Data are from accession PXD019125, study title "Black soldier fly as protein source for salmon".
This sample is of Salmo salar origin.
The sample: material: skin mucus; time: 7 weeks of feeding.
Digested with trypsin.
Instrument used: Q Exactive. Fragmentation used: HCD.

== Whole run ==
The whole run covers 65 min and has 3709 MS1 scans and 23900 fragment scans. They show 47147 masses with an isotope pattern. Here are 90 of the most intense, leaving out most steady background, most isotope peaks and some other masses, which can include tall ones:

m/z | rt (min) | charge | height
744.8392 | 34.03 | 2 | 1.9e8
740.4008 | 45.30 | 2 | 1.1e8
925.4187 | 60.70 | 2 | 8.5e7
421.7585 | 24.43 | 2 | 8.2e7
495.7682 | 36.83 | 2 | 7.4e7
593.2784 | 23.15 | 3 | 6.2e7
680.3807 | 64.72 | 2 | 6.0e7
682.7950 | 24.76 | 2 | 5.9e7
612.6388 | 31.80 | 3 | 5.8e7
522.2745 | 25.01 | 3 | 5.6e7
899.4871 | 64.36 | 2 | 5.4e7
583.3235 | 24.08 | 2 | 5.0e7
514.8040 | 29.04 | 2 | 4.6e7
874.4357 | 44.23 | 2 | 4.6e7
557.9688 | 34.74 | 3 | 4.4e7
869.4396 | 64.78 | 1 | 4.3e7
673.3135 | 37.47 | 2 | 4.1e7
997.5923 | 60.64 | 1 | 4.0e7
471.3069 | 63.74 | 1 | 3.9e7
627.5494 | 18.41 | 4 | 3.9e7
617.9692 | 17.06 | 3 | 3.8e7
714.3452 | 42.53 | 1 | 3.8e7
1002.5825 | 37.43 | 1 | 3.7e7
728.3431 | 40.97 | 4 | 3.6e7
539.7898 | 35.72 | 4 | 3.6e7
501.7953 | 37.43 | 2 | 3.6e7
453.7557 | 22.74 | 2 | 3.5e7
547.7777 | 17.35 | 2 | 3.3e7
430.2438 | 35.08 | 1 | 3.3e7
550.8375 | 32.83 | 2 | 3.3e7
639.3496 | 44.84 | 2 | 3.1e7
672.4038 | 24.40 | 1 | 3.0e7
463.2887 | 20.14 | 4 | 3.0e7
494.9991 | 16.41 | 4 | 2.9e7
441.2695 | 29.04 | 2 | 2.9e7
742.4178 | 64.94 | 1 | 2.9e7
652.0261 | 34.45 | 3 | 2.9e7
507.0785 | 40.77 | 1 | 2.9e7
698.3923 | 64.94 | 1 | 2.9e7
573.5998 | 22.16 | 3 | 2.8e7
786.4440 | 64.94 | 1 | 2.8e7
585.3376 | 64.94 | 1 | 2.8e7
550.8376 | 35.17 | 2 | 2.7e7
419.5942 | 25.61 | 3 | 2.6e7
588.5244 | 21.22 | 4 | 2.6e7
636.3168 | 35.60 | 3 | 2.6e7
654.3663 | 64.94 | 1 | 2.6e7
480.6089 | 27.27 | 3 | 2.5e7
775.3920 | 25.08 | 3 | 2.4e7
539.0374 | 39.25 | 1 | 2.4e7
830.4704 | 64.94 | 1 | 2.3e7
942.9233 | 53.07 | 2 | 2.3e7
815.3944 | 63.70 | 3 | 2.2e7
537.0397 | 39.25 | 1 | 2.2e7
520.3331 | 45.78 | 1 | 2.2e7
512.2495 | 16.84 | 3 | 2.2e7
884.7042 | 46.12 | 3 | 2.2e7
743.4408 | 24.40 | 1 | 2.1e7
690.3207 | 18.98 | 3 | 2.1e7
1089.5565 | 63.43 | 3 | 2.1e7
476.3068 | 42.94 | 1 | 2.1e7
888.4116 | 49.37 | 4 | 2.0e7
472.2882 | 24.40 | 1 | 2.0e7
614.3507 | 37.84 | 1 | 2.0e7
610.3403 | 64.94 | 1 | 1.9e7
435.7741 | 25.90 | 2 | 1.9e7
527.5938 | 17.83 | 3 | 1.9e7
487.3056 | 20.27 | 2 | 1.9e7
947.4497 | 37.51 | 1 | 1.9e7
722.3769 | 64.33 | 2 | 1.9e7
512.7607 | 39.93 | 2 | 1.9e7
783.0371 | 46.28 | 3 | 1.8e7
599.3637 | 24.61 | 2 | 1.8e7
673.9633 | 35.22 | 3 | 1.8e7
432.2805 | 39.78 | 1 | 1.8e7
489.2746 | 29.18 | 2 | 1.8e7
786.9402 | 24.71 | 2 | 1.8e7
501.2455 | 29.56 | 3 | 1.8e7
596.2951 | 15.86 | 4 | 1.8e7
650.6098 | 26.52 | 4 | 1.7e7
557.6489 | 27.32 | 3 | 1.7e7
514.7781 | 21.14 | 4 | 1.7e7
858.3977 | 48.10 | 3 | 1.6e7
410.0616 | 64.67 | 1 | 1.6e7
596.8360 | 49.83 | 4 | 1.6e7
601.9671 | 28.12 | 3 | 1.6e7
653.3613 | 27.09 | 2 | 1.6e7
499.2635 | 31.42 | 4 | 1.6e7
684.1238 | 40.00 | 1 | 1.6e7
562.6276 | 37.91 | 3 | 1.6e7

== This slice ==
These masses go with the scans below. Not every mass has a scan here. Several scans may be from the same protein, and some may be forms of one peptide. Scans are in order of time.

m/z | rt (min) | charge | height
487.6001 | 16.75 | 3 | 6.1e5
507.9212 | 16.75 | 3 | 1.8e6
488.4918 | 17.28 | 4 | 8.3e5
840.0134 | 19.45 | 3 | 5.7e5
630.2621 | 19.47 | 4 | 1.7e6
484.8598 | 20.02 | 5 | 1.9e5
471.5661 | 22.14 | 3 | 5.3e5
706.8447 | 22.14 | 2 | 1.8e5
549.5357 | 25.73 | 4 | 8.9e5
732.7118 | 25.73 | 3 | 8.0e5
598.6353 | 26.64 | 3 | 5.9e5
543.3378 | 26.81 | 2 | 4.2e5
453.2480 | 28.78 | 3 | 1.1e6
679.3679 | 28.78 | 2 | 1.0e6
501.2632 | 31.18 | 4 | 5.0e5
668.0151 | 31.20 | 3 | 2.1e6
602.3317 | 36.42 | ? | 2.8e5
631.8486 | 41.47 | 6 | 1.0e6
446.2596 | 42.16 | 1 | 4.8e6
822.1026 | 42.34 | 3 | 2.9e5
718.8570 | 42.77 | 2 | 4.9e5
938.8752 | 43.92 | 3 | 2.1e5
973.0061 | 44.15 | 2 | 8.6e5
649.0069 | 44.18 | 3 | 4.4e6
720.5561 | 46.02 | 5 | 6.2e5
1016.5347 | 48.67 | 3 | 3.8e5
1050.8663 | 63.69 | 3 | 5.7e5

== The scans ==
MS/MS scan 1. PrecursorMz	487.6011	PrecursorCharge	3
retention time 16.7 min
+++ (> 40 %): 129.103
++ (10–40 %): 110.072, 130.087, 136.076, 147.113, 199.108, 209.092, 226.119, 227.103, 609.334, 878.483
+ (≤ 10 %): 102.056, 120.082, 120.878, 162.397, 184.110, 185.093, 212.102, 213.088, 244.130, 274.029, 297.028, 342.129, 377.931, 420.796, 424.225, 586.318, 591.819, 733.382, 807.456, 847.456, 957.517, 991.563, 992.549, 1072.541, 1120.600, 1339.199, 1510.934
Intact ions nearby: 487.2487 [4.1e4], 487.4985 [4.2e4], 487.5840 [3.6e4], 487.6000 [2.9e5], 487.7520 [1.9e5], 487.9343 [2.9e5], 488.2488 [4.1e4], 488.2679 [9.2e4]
Ions assigned: y1 +K at 147.113; y3 +YN at 424.225; y6 +NRI at 807.456; y7 +A at 878.483; y8 +L at 991.563; y9 +E at 1120.600; y10^2 +P at 609.334; b2 +KD at 244.130; y1-18 at 129.103; y1-17 at 130.087; b2-18 at 226.119; b2-17 at 227.103; b10-18^2 at 591.819; internal DP-28 at 185.093; internal DP at 213.088; internal DPE at 342.129; immonium E at 102.056; immonium Y at 136.076
Top candidate: KDPELANRIYNK (99%)
From: Serotransferrin-1 (tf1, P80426) (or a close relative)

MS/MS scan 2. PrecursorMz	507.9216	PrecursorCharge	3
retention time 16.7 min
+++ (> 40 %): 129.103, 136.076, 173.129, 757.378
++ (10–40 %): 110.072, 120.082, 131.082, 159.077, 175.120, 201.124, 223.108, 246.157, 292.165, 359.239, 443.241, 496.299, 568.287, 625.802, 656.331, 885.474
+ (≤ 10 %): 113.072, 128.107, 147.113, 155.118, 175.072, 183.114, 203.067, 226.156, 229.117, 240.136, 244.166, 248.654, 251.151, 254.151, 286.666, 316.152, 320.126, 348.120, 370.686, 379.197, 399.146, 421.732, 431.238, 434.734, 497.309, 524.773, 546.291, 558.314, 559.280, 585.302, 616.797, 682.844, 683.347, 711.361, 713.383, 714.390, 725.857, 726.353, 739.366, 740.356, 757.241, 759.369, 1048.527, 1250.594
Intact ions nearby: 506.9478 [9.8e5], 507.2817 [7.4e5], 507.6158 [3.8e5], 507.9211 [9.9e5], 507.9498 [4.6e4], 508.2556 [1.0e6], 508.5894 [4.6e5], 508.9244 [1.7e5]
Ions assigned: y1 +R at 175.120; y2 +A at 246.157; y3 +L at 359.239; y4 +H at 496.299; y4^2 at 248.654; y5 +C(cam) at 656.331; y6 +T at 757.378; y6^2 at 379.197; y7 +K at 885.474; y7^2 at 443.241; y8 +Y at 1048.527; y8^2 at 524.773; y9^2 +S at 568.287; y10 +D at 1250.594; y10^2 at 625.802; y12^2 +SI at 725.857; b2 +AS at 159.077; y6-18 at 739.366; y6-17 at 740.356; y9-18^2 at 559.280; y10-18^2 at 616.797; b3-18 at 254.151; a2 at 131.082; a3 at 244.166; internal SI-28 at 173.129; internal DS-28 at 175.072; internal SI-18 at 183.114; internal SI at 201.124; internal DS at 203.067; internal ID at 229.117; internal HL at 251.151; internal YK at 292.165; internal SID at 316.152; internal TC(cam)H at 399.146; immonium H at 110.072; immonium Y at 136.076
Top candidate: ASIDSYKTC(cam)HLAR (99%)
From: Serotransferrin-1 (tf1, P80426) (or a close relative)

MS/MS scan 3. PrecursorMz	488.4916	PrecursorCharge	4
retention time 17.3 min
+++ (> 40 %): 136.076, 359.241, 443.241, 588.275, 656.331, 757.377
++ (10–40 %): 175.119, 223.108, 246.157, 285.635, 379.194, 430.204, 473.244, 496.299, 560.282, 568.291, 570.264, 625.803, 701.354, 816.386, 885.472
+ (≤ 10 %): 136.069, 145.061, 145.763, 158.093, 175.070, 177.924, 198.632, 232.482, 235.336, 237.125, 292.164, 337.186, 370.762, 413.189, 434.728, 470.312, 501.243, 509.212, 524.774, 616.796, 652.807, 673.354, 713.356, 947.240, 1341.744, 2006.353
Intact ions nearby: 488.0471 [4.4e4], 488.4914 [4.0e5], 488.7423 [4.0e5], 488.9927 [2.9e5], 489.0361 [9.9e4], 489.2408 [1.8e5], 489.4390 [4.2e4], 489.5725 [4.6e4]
Against scan 2, this peptide measures about 429.19 Da heavier. The peaks in common include scan 2's y5, y6, y6^2, y7, y7^2, y8^2, y9^2 and y10^2. Shifted by that mass: scan 2's b2 to 588.275 (b6 here).
Ions assigned: y1 +R at 175.119; y2 +A at 246.157; y3 +L at 359.241; y4 +H at 496.299; y5 +C(cam) at 656.331; y6 +T at 757.377; y6^2 at 379.194; y7 +K at 885.472; y7^2 at 443.241; y8^2 +Y at 524.774; y9^2 +S at 568.291; y10^2 +D at 625.803; b4 at 430.204; b5 +A at 501.243; b6 +S at 588.275; b7 +I at 701.354; b8 +D at 816.386; y1-17 at 158.093; y7-17^2 at 434.728; y10-18^2 at 616.796; b6-18 at 570.264; b6-18^2 at 285.635; a2 at 145.061; a5 at 473.244; a6 at 560.282; internal YK at 292.164; immonium Y at 136.076
Top candidate: DGTRASIDSYKTC(cam)HLAR (99%)
From: Serotransferrin-1 (tf1, P80426) (or a close relative)

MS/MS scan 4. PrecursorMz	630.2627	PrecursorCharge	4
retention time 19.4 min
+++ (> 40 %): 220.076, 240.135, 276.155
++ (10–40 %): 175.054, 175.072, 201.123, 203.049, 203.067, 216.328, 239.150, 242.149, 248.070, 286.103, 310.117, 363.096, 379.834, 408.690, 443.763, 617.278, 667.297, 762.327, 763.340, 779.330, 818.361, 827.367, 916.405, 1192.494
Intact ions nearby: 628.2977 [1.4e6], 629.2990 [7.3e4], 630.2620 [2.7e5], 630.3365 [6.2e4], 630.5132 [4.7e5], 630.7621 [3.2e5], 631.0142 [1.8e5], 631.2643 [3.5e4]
Ions assigned: y2 +KE at 276.155; y6 at 779.330; y7 +H at 916.405; y12^2 at 762.327; b2 +C(cam)S at 248.070; b3 +D at 363.096; y13-17^2 at 818.361; a2 at 220.076; internal SD-28 at 175.072; internal SD at 203.067
Top candidate: C(cam)SDSTSDLEKAC(cam)TFHSC(cam)QQKE (90%)
From: Serotransferrin-1 (tf1, P80426) (or a close relative)

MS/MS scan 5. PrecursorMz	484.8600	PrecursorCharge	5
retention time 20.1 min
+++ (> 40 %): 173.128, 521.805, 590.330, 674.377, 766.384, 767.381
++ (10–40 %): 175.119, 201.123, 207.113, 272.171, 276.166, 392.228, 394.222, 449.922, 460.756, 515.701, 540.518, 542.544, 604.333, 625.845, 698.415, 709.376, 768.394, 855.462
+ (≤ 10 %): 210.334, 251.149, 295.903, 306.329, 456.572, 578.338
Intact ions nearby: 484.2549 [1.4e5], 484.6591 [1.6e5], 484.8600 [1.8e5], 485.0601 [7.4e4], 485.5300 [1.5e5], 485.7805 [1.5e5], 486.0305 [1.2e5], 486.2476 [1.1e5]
Ions assigned: y1 +R at 175.119; y2 +T at 276.166; y9^2 at 521.805; y10^2 +H at 590.330; y11^2 +A at 625.845; y12^2 +P at 674.377; y12^3 at 449.922; y7-17 at 855.462; a2 at 207.113
Top candidate: FSEC(cam)HLAKVPAHAVITRPETR as its M+1 isotope (90%)
From: Serotransferrin-1 (tf1, P80426) (or a close relative)

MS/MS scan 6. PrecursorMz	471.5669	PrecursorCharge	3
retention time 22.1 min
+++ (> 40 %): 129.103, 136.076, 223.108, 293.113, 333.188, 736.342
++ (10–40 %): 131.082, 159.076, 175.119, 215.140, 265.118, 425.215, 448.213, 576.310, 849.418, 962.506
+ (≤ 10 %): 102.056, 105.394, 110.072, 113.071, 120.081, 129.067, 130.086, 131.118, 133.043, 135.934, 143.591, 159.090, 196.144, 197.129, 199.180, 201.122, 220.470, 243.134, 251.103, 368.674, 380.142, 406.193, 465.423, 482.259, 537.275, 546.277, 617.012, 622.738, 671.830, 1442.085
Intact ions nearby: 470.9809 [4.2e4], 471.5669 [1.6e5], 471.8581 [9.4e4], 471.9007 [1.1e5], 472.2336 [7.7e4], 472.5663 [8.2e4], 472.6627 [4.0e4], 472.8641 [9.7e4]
Ions assigned: y1 +R at 175.119; y3 +GT at 333.188; y4 +D at 448.213; y5 +K at 576.310; y6 +C(cam) at 736.342; y6^2 at 368.674; y7 +L at 849.418; y7^2 at 425.215; y8 +L at 962.506; y9^2 +E at 546.277; b2 +AS at 159.076; y9-18^2 at 537.275; a2 at 131.082; internal EL-28 at 215.140; internal SY-28 at 223.108; internal EL at 243.134; internal SY at 251.103; internal YE-28 at 265.118; internal YE at 293.113; internal SYE at 380.142; immonium E at 102.056; immonium C(cam) at 133.043; immonium Y at 136.076
Top candidate: ASYELLC(cam)KDGTR (99%)
From: Serotransferrin-1 (tf1, P80426) (or a close relative)

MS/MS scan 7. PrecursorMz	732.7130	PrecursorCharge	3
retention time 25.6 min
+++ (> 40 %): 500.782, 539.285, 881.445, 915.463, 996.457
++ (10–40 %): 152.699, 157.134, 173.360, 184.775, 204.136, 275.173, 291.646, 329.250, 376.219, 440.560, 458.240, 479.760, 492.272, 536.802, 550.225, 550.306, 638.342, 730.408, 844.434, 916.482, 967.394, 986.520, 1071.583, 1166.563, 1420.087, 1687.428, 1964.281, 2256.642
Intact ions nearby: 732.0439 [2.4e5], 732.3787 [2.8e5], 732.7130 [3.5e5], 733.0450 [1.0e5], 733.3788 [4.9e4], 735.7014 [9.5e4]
Ions assigned: y2 +GK at 204.136; y3 +A at 275.173; y4 +T at 376.219; y5 +Y at 539.285; y6 +V at 638.342; y9 +GGE at 881.445; y10 +D at 996.457; y12 +AV at 1166.563; b7 at 844.434; b8 +A at 915.463; b8^2 at 458.240; b10^2 +IA at 550.306
Top candidate: IMRKEADAIAVDGGEVYTAGK as its M+2 isotope (99%)
From: Serotransferrin-1 (tf1, P80426) (or a close relative)

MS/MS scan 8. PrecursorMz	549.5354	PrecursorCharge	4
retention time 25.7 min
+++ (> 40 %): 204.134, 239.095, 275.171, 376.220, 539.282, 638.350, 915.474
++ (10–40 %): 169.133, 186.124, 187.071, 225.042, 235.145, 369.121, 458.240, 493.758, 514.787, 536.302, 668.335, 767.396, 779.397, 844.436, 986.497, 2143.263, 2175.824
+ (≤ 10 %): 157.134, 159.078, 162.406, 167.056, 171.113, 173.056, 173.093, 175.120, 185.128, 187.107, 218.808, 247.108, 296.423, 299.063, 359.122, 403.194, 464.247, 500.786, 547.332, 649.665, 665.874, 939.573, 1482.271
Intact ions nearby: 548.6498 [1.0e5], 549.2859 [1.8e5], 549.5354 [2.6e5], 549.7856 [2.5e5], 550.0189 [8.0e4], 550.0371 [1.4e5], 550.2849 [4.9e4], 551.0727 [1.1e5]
Ions assigned: y2 +GK at 204.134; y3 +A at 275.171; y4 +T at 376.220; y5 +Y at 539.282; y6 +V at 638.350; y7 +E at 767.396; b7 at 844.436; b8 +A at 915.474; b8^2 at 458.240; b9^2 +I at 514.787; y2-18 at 186.124; y2-17 at 187.107; internal AI-28 at 157.134; internal AD-28 at 159.078; internal AV at 171.113; internal DG at 173.056; internal TA at 173.093; internal AI at 185.128; internal AD at 187.071; internal DGGE at 359.122
Top candidate: IMRKEADAIAVDGGEVYTAGK as its M+1 isotope (90%)
From: Serotransferrin-1 (tf1, P80426) (or a close relative)

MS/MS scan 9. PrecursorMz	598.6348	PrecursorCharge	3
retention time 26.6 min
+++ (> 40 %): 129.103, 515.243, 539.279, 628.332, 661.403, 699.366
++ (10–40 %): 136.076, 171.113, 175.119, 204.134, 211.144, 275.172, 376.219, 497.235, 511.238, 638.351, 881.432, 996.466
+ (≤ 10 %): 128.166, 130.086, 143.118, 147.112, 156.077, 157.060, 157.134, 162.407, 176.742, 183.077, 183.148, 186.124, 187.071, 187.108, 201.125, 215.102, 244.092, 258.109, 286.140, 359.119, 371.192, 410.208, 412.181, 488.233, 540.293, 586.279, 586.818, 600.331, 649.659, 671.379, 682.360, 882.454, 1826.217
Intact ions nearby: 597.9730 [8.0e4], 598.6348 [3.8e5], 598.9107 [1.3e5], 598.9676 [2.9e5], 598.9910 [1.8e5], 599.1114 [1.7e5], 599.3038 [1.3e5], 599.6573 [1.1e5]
Ions assigned: y1 +K at 147.112; y2 +G at 204.134; y3 +A at 275.172; y4 +T at 376.219; y5 +Y at 539.279; y6 +V at 638.351; y9 +GGE at 881.432; y10 +D at 996.466; b5 at 515.243; b6 +I at 628.332; b7 +A at 699.366; y1-18 at 129.103; y1-17 at 130.086; y2-18 at 186.124; y2-17 at 187.108; b5-18 at 497.235; a6 at 600.331; internal AV-28 at 143.118; internal AV at 171.113; internal AD at 187.071; internal VD at 215.102; internal GGE at 244.092; internal ADA at 258.109; internal AVD at 286.140; internal DGGE at 359.119; internal ADAI at 371.192; immonium Y at 136.076
Top candidate: KEADAIAVDGGEVYTAGK (99%)
From: Serotransferrin-1 (tf1, P80426) (or a close relative)

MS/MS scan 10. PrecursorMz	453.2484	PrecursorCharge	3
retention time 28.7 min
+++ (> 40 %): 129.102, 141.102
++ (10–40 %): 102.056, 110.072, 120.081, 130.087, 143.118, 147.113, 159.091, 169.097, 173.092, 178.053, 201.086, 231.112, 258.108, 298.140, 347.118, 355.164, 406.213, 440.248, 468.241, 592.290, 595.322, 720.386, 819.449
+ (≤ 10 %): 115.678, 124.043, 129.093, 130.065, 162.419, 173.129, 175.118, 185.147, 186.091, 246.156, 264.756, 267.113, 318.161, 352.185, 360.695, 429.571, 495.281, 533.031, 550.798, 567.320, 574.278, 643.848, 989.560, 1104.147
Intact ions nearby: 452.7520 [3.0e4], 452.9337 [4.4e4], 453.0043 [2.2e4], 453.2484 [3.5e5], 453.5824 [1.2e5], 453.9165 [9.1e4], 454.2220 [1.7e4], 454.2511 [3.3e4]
Ions assigned: y1 +K at 147.113; y3 +C(cam)V at 406.213; y4 +W at 592.290; y5 +K at 720.386; y5^2 at 360.695; y6 +V at 819.449; y8 +GI at 989.560; y8^2 at 495.281; y10^2 +AE at 595.322; y11^2 +P at 643.848; y11^3 at 429.571; b2 +AP at 169.097; y1-18 at 129.102; y1-17 at 130.087; y4-18 at 574.278; y5-17^2 at 352.185; y9-18^2 at 550.798; a2 at 141.102; internal AEG at 258.108; internal PAE at 298.140; internal PAEG at 355.164; internal PAEGI at 468.241; immonium E at 102.056; immonium W at 159.091
Top candidate: APAEGIVKWC(cam)VK (99%)
From: Serotransferrin-1 (tf1, P80426) (or a close relative)

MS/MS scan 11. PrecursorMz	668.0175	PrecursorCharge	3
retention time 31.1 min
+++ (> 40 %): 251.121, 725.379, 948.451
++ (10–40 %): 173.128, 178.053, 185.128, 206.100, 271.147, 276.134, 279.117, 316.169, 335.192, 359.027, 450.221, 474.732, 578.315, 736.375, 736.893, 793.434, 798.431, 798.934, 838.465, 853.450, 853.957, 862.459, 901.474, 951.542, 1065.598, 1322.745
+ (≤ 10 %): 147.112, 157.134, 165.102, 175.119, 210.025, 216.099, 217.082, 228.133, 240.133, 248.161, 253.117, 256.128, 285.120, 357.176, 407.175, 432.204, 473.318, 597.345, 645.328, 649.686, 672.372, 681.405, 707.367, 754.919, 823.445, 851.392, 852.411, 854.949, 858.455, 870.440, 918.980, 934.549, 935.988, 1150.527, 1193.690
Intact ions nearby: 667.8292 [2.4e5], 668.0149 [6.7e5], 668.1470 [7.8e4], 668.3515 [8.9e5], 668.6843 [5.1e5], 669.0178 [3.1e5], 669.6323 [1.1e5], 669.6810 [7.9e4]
Ions assigned: y1 +K at 147.112; y2 +T at 248.161; y3 +S at 335.192; y4 +D at 450.221; y5 +K at 578.315; y6 +F at 725.379; y7 +L at 838.465; y8 +L at 951.542; y9 +N at 1065.598; y10 +K at 1193.690; y10^2 at 597.345; y11 +E at 1322.745; y13^2 +SV at 754.919; y14^2 +S at 798.431; y15^2 +Q at 862.459; y16^2 +F at 935.988; b2 +MF at 279.117; b3 +Q at 407.175; y4-18 at 432.204; y6-18 at 707.367; y15-18^2 at 853.450; y15-17^2 at 853.957; a2 at 251.121; internal QS at 216.099; internal NL at 228.133; internal FQ at 276.134; y14^2 13C at 798.934
Top candidate: MFQSSVEKNLLFKDSTK (99%)
From: Serotransferrin-1 (tf1, P80426) (or a close relative)

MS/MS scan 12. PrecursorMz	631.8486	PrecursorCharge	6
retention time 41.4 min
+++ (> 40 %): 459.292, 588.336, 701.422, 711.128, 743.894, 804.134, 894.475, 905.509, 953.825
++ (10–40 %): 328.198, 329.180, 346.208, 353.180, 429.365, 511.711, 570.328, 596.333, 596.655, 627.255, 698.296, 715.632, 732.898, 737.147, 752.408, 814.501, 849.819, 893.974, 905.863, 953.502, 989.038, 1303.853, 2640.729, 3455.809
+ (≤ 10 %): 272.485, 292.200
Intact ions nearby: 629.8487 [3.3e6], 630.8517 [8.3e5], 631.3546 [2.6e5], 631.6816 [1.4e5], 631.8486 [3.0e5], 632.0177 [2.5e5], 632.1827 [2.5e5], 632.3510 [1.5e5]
Ions assigned: y3 +QAK at 346.208; y4 +L at 459.292; y5 +E at 588.336; y6 +L at 701.422; y7 +L at 814.501; b26^3 at 953.502; y3-18 at 328.198; y3-17 at 329.180; y5-18 at 570.328
Top candidate: FSEC(cam)HLAKVPAHAVITRPETRGDVVSILLELQAK as its M+1 isotope (60%)
From: Serotransferrin-1 (tf1, P80426) (or a close relative), if the peptide is right

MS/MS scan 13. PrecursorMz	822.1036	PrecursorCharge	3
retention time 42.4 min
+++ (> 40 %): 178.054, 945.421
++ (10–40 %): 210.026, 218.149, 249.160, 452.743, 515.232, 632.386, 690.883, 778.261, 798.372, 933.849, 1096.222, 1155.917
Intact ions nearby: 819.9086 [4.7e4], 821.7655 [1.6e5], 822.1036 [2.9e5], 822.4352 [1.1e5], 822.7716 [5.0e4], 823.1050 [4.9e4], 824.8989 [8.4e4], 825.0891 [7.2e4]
Ions assigned: y2 +AK at 218.149; y8 at 798.372; y9 +F at 945.421; b5 at 632.386; a2 at 249.160
Top candidate: IYNKLVAVKDFNLFSSDGYAAK as its M+1 isotope (60%)
From: Serotransferrin-1 (tf1, P80426) (or a close relative), if the peptide is right

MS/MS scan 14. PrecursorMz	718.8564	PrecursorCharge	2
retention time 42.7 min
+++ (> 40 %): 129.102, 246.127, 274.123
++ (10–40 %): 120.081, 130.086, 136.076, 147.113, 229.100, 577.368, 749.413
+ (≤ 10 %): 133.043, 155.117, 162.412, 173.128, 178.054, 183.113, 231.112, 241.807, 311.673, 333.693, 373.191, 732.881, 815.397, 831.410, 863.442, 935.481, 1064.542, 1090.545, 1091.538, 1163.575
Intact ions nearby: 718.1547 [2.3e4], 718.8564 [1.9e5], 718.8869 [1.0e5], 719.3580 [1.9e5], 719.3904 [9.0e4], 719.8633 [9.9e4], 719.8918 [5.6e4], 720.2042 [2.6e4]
Ions assigned: y1 +K at 147.113; y5 at 577.368; y7 +GD at 749.413; y9 +DA at 935.481; y10 +E at 1064.542; y11 +V at 1163.575; b2 +C(cam)L at 274.123; b3 +V at 373.191; y1-18 at 129.102; y1-17 at 130.086; a1 at 133.043; a2 at 246.127; immonium F at 120.081
Top candidate: C(cam)LVEDAGDVAFIK (99%)
From: Serotransferrin-1 (tf1, P80426) (or a close relative)

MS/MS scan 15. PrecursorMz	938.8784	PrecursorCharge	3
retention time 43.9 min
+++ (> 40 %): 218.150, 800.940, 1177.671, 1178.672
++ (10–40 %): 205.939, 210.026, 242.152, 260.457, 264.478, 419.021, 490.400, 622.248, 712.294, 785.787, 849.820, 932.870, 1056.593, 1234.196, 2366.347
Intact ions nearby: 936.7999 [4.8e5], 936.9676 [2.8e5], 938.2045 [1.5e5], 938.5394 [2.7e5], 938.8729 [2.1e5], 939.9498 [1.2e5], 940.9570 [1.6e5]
Ions assigned: y2 +AK at 218.150; b15^2 at 800.940; b20^2 at 1056.593; b22^2 +LE at 1177.671; b23^2 +L at 1234.196
Top candidate: VPAHAVITRPETRGDVVSILLELQAK as its M+2 isotope (60%)
From: Serotransferrin-1 (tf1, P80426) (or a close relative), if the peptide is right

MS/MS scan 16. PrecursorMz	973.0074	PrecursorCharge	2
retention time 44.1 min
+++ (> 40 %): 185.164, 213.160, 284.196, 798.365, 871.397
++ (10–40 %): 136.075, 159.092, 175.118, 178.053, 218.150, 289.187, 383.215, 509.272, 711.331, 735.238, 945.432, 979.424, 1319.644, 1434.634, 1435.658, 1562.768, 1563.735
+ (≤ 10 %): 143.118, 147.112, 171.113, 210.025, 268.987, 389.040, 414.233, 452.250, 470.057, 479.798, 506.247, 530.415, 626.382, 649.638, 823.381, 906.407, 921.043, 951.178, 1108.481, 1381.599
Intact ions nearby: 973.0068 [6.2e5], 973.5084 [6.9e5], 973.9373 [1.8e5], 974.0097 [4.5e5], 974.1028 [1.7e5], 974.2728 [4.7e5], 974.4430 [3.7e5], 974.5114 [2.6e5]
Ions assigned: y1 +K at 147.112; y2 +A at 218.150; y3 +A at 289.187; y4 +Y at 452.250; y5 +G at 509.272; y7 +SD at 711.331; y8 +S at 798.365; y9 +F at 945.432; y14 at 1562.768; b2 +LV at 213.160; b3 +A at 284.196; b6 +VKD at 626.382; a2 at 185.164; internal VA-28 at 143.118; internal VA at 171.113; internal AVKD at 414.233; immonium Y at 136.075
Top candidate: LVAVKDFNLFSSDGYAAK (99%)
From: Serotransferrin-1 (tf1, P80426) (or a close relative)

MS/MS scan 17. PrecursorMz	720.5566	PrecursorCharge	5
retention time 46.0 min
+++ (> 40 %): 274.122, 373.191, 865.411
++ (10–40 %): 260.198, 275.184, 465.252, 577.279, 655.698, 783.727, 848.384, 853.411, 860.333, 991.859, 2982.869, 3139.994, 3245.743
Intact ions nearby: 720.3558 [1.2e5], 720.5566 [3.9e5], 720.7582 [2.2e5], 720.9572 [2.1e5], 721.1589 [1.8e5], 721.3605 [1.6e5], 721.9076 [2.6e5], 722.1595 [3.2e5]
Ions assigned: y2 +LK at 260.198; y16^2 at 865.411; y16^3 at 577.279; b2 +C(cam)L at 274.122; b3 +V at 373.191; b8 at 860.333
Top candidate: C(cam)LVEDAGDVAFIKHTIVPESTDGNGPDWAKDLK as its M+1 isotope (60%)
From: Serotransferrin-1 (tf1, P80426) (or a close relative), if the peptide is right

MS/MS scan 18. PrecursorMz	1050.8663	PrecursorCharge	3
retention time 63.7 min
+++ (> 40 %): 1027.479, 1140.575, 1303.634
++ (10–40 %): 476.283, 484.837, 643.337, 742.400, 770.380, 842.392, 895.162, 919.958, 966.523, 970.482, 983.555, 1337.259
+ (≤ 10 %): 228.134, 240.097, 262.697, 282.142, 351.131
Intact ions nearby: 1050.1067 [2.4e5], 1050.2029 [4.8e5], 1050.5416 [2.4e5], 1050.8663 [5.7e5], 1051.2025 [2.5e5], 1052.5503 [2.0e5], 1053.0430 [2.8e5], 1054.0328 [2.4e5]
Ions assigned: y4 at 476.283; y6 +YM at 770.380; y8 +AE at 970.482; y9 +G at 1027.479; y10 +L at 1140.575; y11 +Y at 1303.634; b6 at 643.337; b7 +V at 742.400; b9 +QL at 983.555; b9-17 at 966.523; internal VQ at 228.134
Top candidate: DSAQKLVQLPTTTDSFLYLGAEYMSTIR as its M+2 isotope (90%)
From: Serotransferrin-1 (tf1, P80426) (or a close relative)

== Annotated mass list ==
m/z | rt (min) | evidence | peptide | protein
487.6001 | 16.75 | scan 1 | KDPELANRIYNK | tf1 (or a close relative)
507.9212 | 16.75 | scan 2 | ASIDSYKTC(cam)HLAR | tf1 (or a close relative)
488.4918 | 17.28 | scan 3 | DGTRASIDSYKTC(cam)HLAR | tf1 (or a close relative)
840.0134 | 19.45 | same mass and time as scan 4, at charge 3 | C(cam)SDSTSDLEKAC(cam)TFHSC(cam)QQKE | tf1 (or a close relative)
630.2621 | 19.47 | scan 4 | C(cam)SDSTSDLEKAC(cam)TFHSC(cam)QQKE | tf1 (or a close relative)
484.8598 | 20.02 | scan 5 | FSEC(cam)HLAKVPAHAVITRPETR as its M+1 isotope | tf1 (or a close relative)
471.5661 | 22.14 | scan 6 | ASYELLC(cam)KDGTR | tf1 (or a close relative)
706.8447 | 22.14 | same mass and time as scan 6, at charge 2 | ASYELLC(cam)KDGTR | tf1 (or a close relative)
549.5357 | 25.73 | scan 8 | IMRKEADAIAVDGGEVYTAGK as its M+1 isotope | tf1 (or a close relative)
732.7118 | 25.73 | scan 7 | IMRKEADAIAVDGGEVYTAGK as its M+2 isotope | tf1 (or a close relative)
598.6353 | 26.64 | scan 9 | KEADAIAVDGGEVYTAGK | tf1 (or a close relative)
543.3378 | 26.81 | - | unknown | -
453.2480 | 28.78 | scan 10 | APAEGIVKWC(cam)VK | tf1 (or a close relative)
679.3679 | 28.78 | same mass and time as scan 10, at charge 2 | APAEGIVKWC(cam)VK | tf1 (or a close relative)
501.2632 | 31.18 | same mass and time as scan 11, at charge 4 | MFQSSVEKNLLFKDSTK | tf1 (or a close relative)
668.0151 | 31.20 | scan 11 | MFQSSVEKNLLFKDSTK | tf1 (or a close relative)
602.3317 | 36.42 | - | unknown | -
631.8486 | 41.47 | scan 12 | FSEC(cam)HLAKVPAHAVITRPETRGDVVSILLELQAK as its M+1 isotope (uncertain) | tf1 (or a close relative), if the peptide is right
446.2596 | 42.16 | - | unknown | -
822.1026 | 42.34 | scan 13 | IYNKLVAVKDFNLFSSDGYAAK as its M+1 isotope (uncertain) | tf1 (or a close relative), if the peptide is right
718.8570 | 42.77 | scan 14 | C(cam)LVEDAGDVAFIK | tf1 (or a close relative)
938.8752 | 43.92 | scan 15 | VPAHAVITRPETRGDVVSILLELQAK as its M+2 isotope (uncertain) | tf1 (or a close relative), if the peptide is right
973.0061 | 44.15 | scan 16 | LVAVKDFNLFSSDGYAAK | tf1 (or a close relative)
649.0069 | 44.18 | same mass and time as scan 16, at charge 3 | LVAVKDFNLFSSDGYAAK | tf1 (or a close relative)
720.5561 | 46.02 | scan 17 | C(cam)LVEDAGDVAFIKHTIVPESTDGNGPDWAKDLK as its M+1 isotope (uncertain) | tf1 (or a close relative), if the peptide is right
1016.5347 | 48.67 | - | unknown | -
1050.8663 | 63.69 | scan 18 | DSAQKLVQLPTTTDSFLYLGAEYMSTIR as its M+2 isotope | tf1 (or a close relative)

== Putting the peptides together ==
- Scans 1, 2, 3, 4, 5, 6, 7, 8, 9, 10, 11, 14, 16 and 18: 13 peptides of Serotransferrin-1 (tf1, P80426). These scans cover residues 19-30, 229-253, 263-292, 298-325, 383-403, 529-541, 580-600, 625-641 and 670-690 of its 690 residues. Each could also come from a close relative. Scans 12, 13, 15 and 17 may belong here too.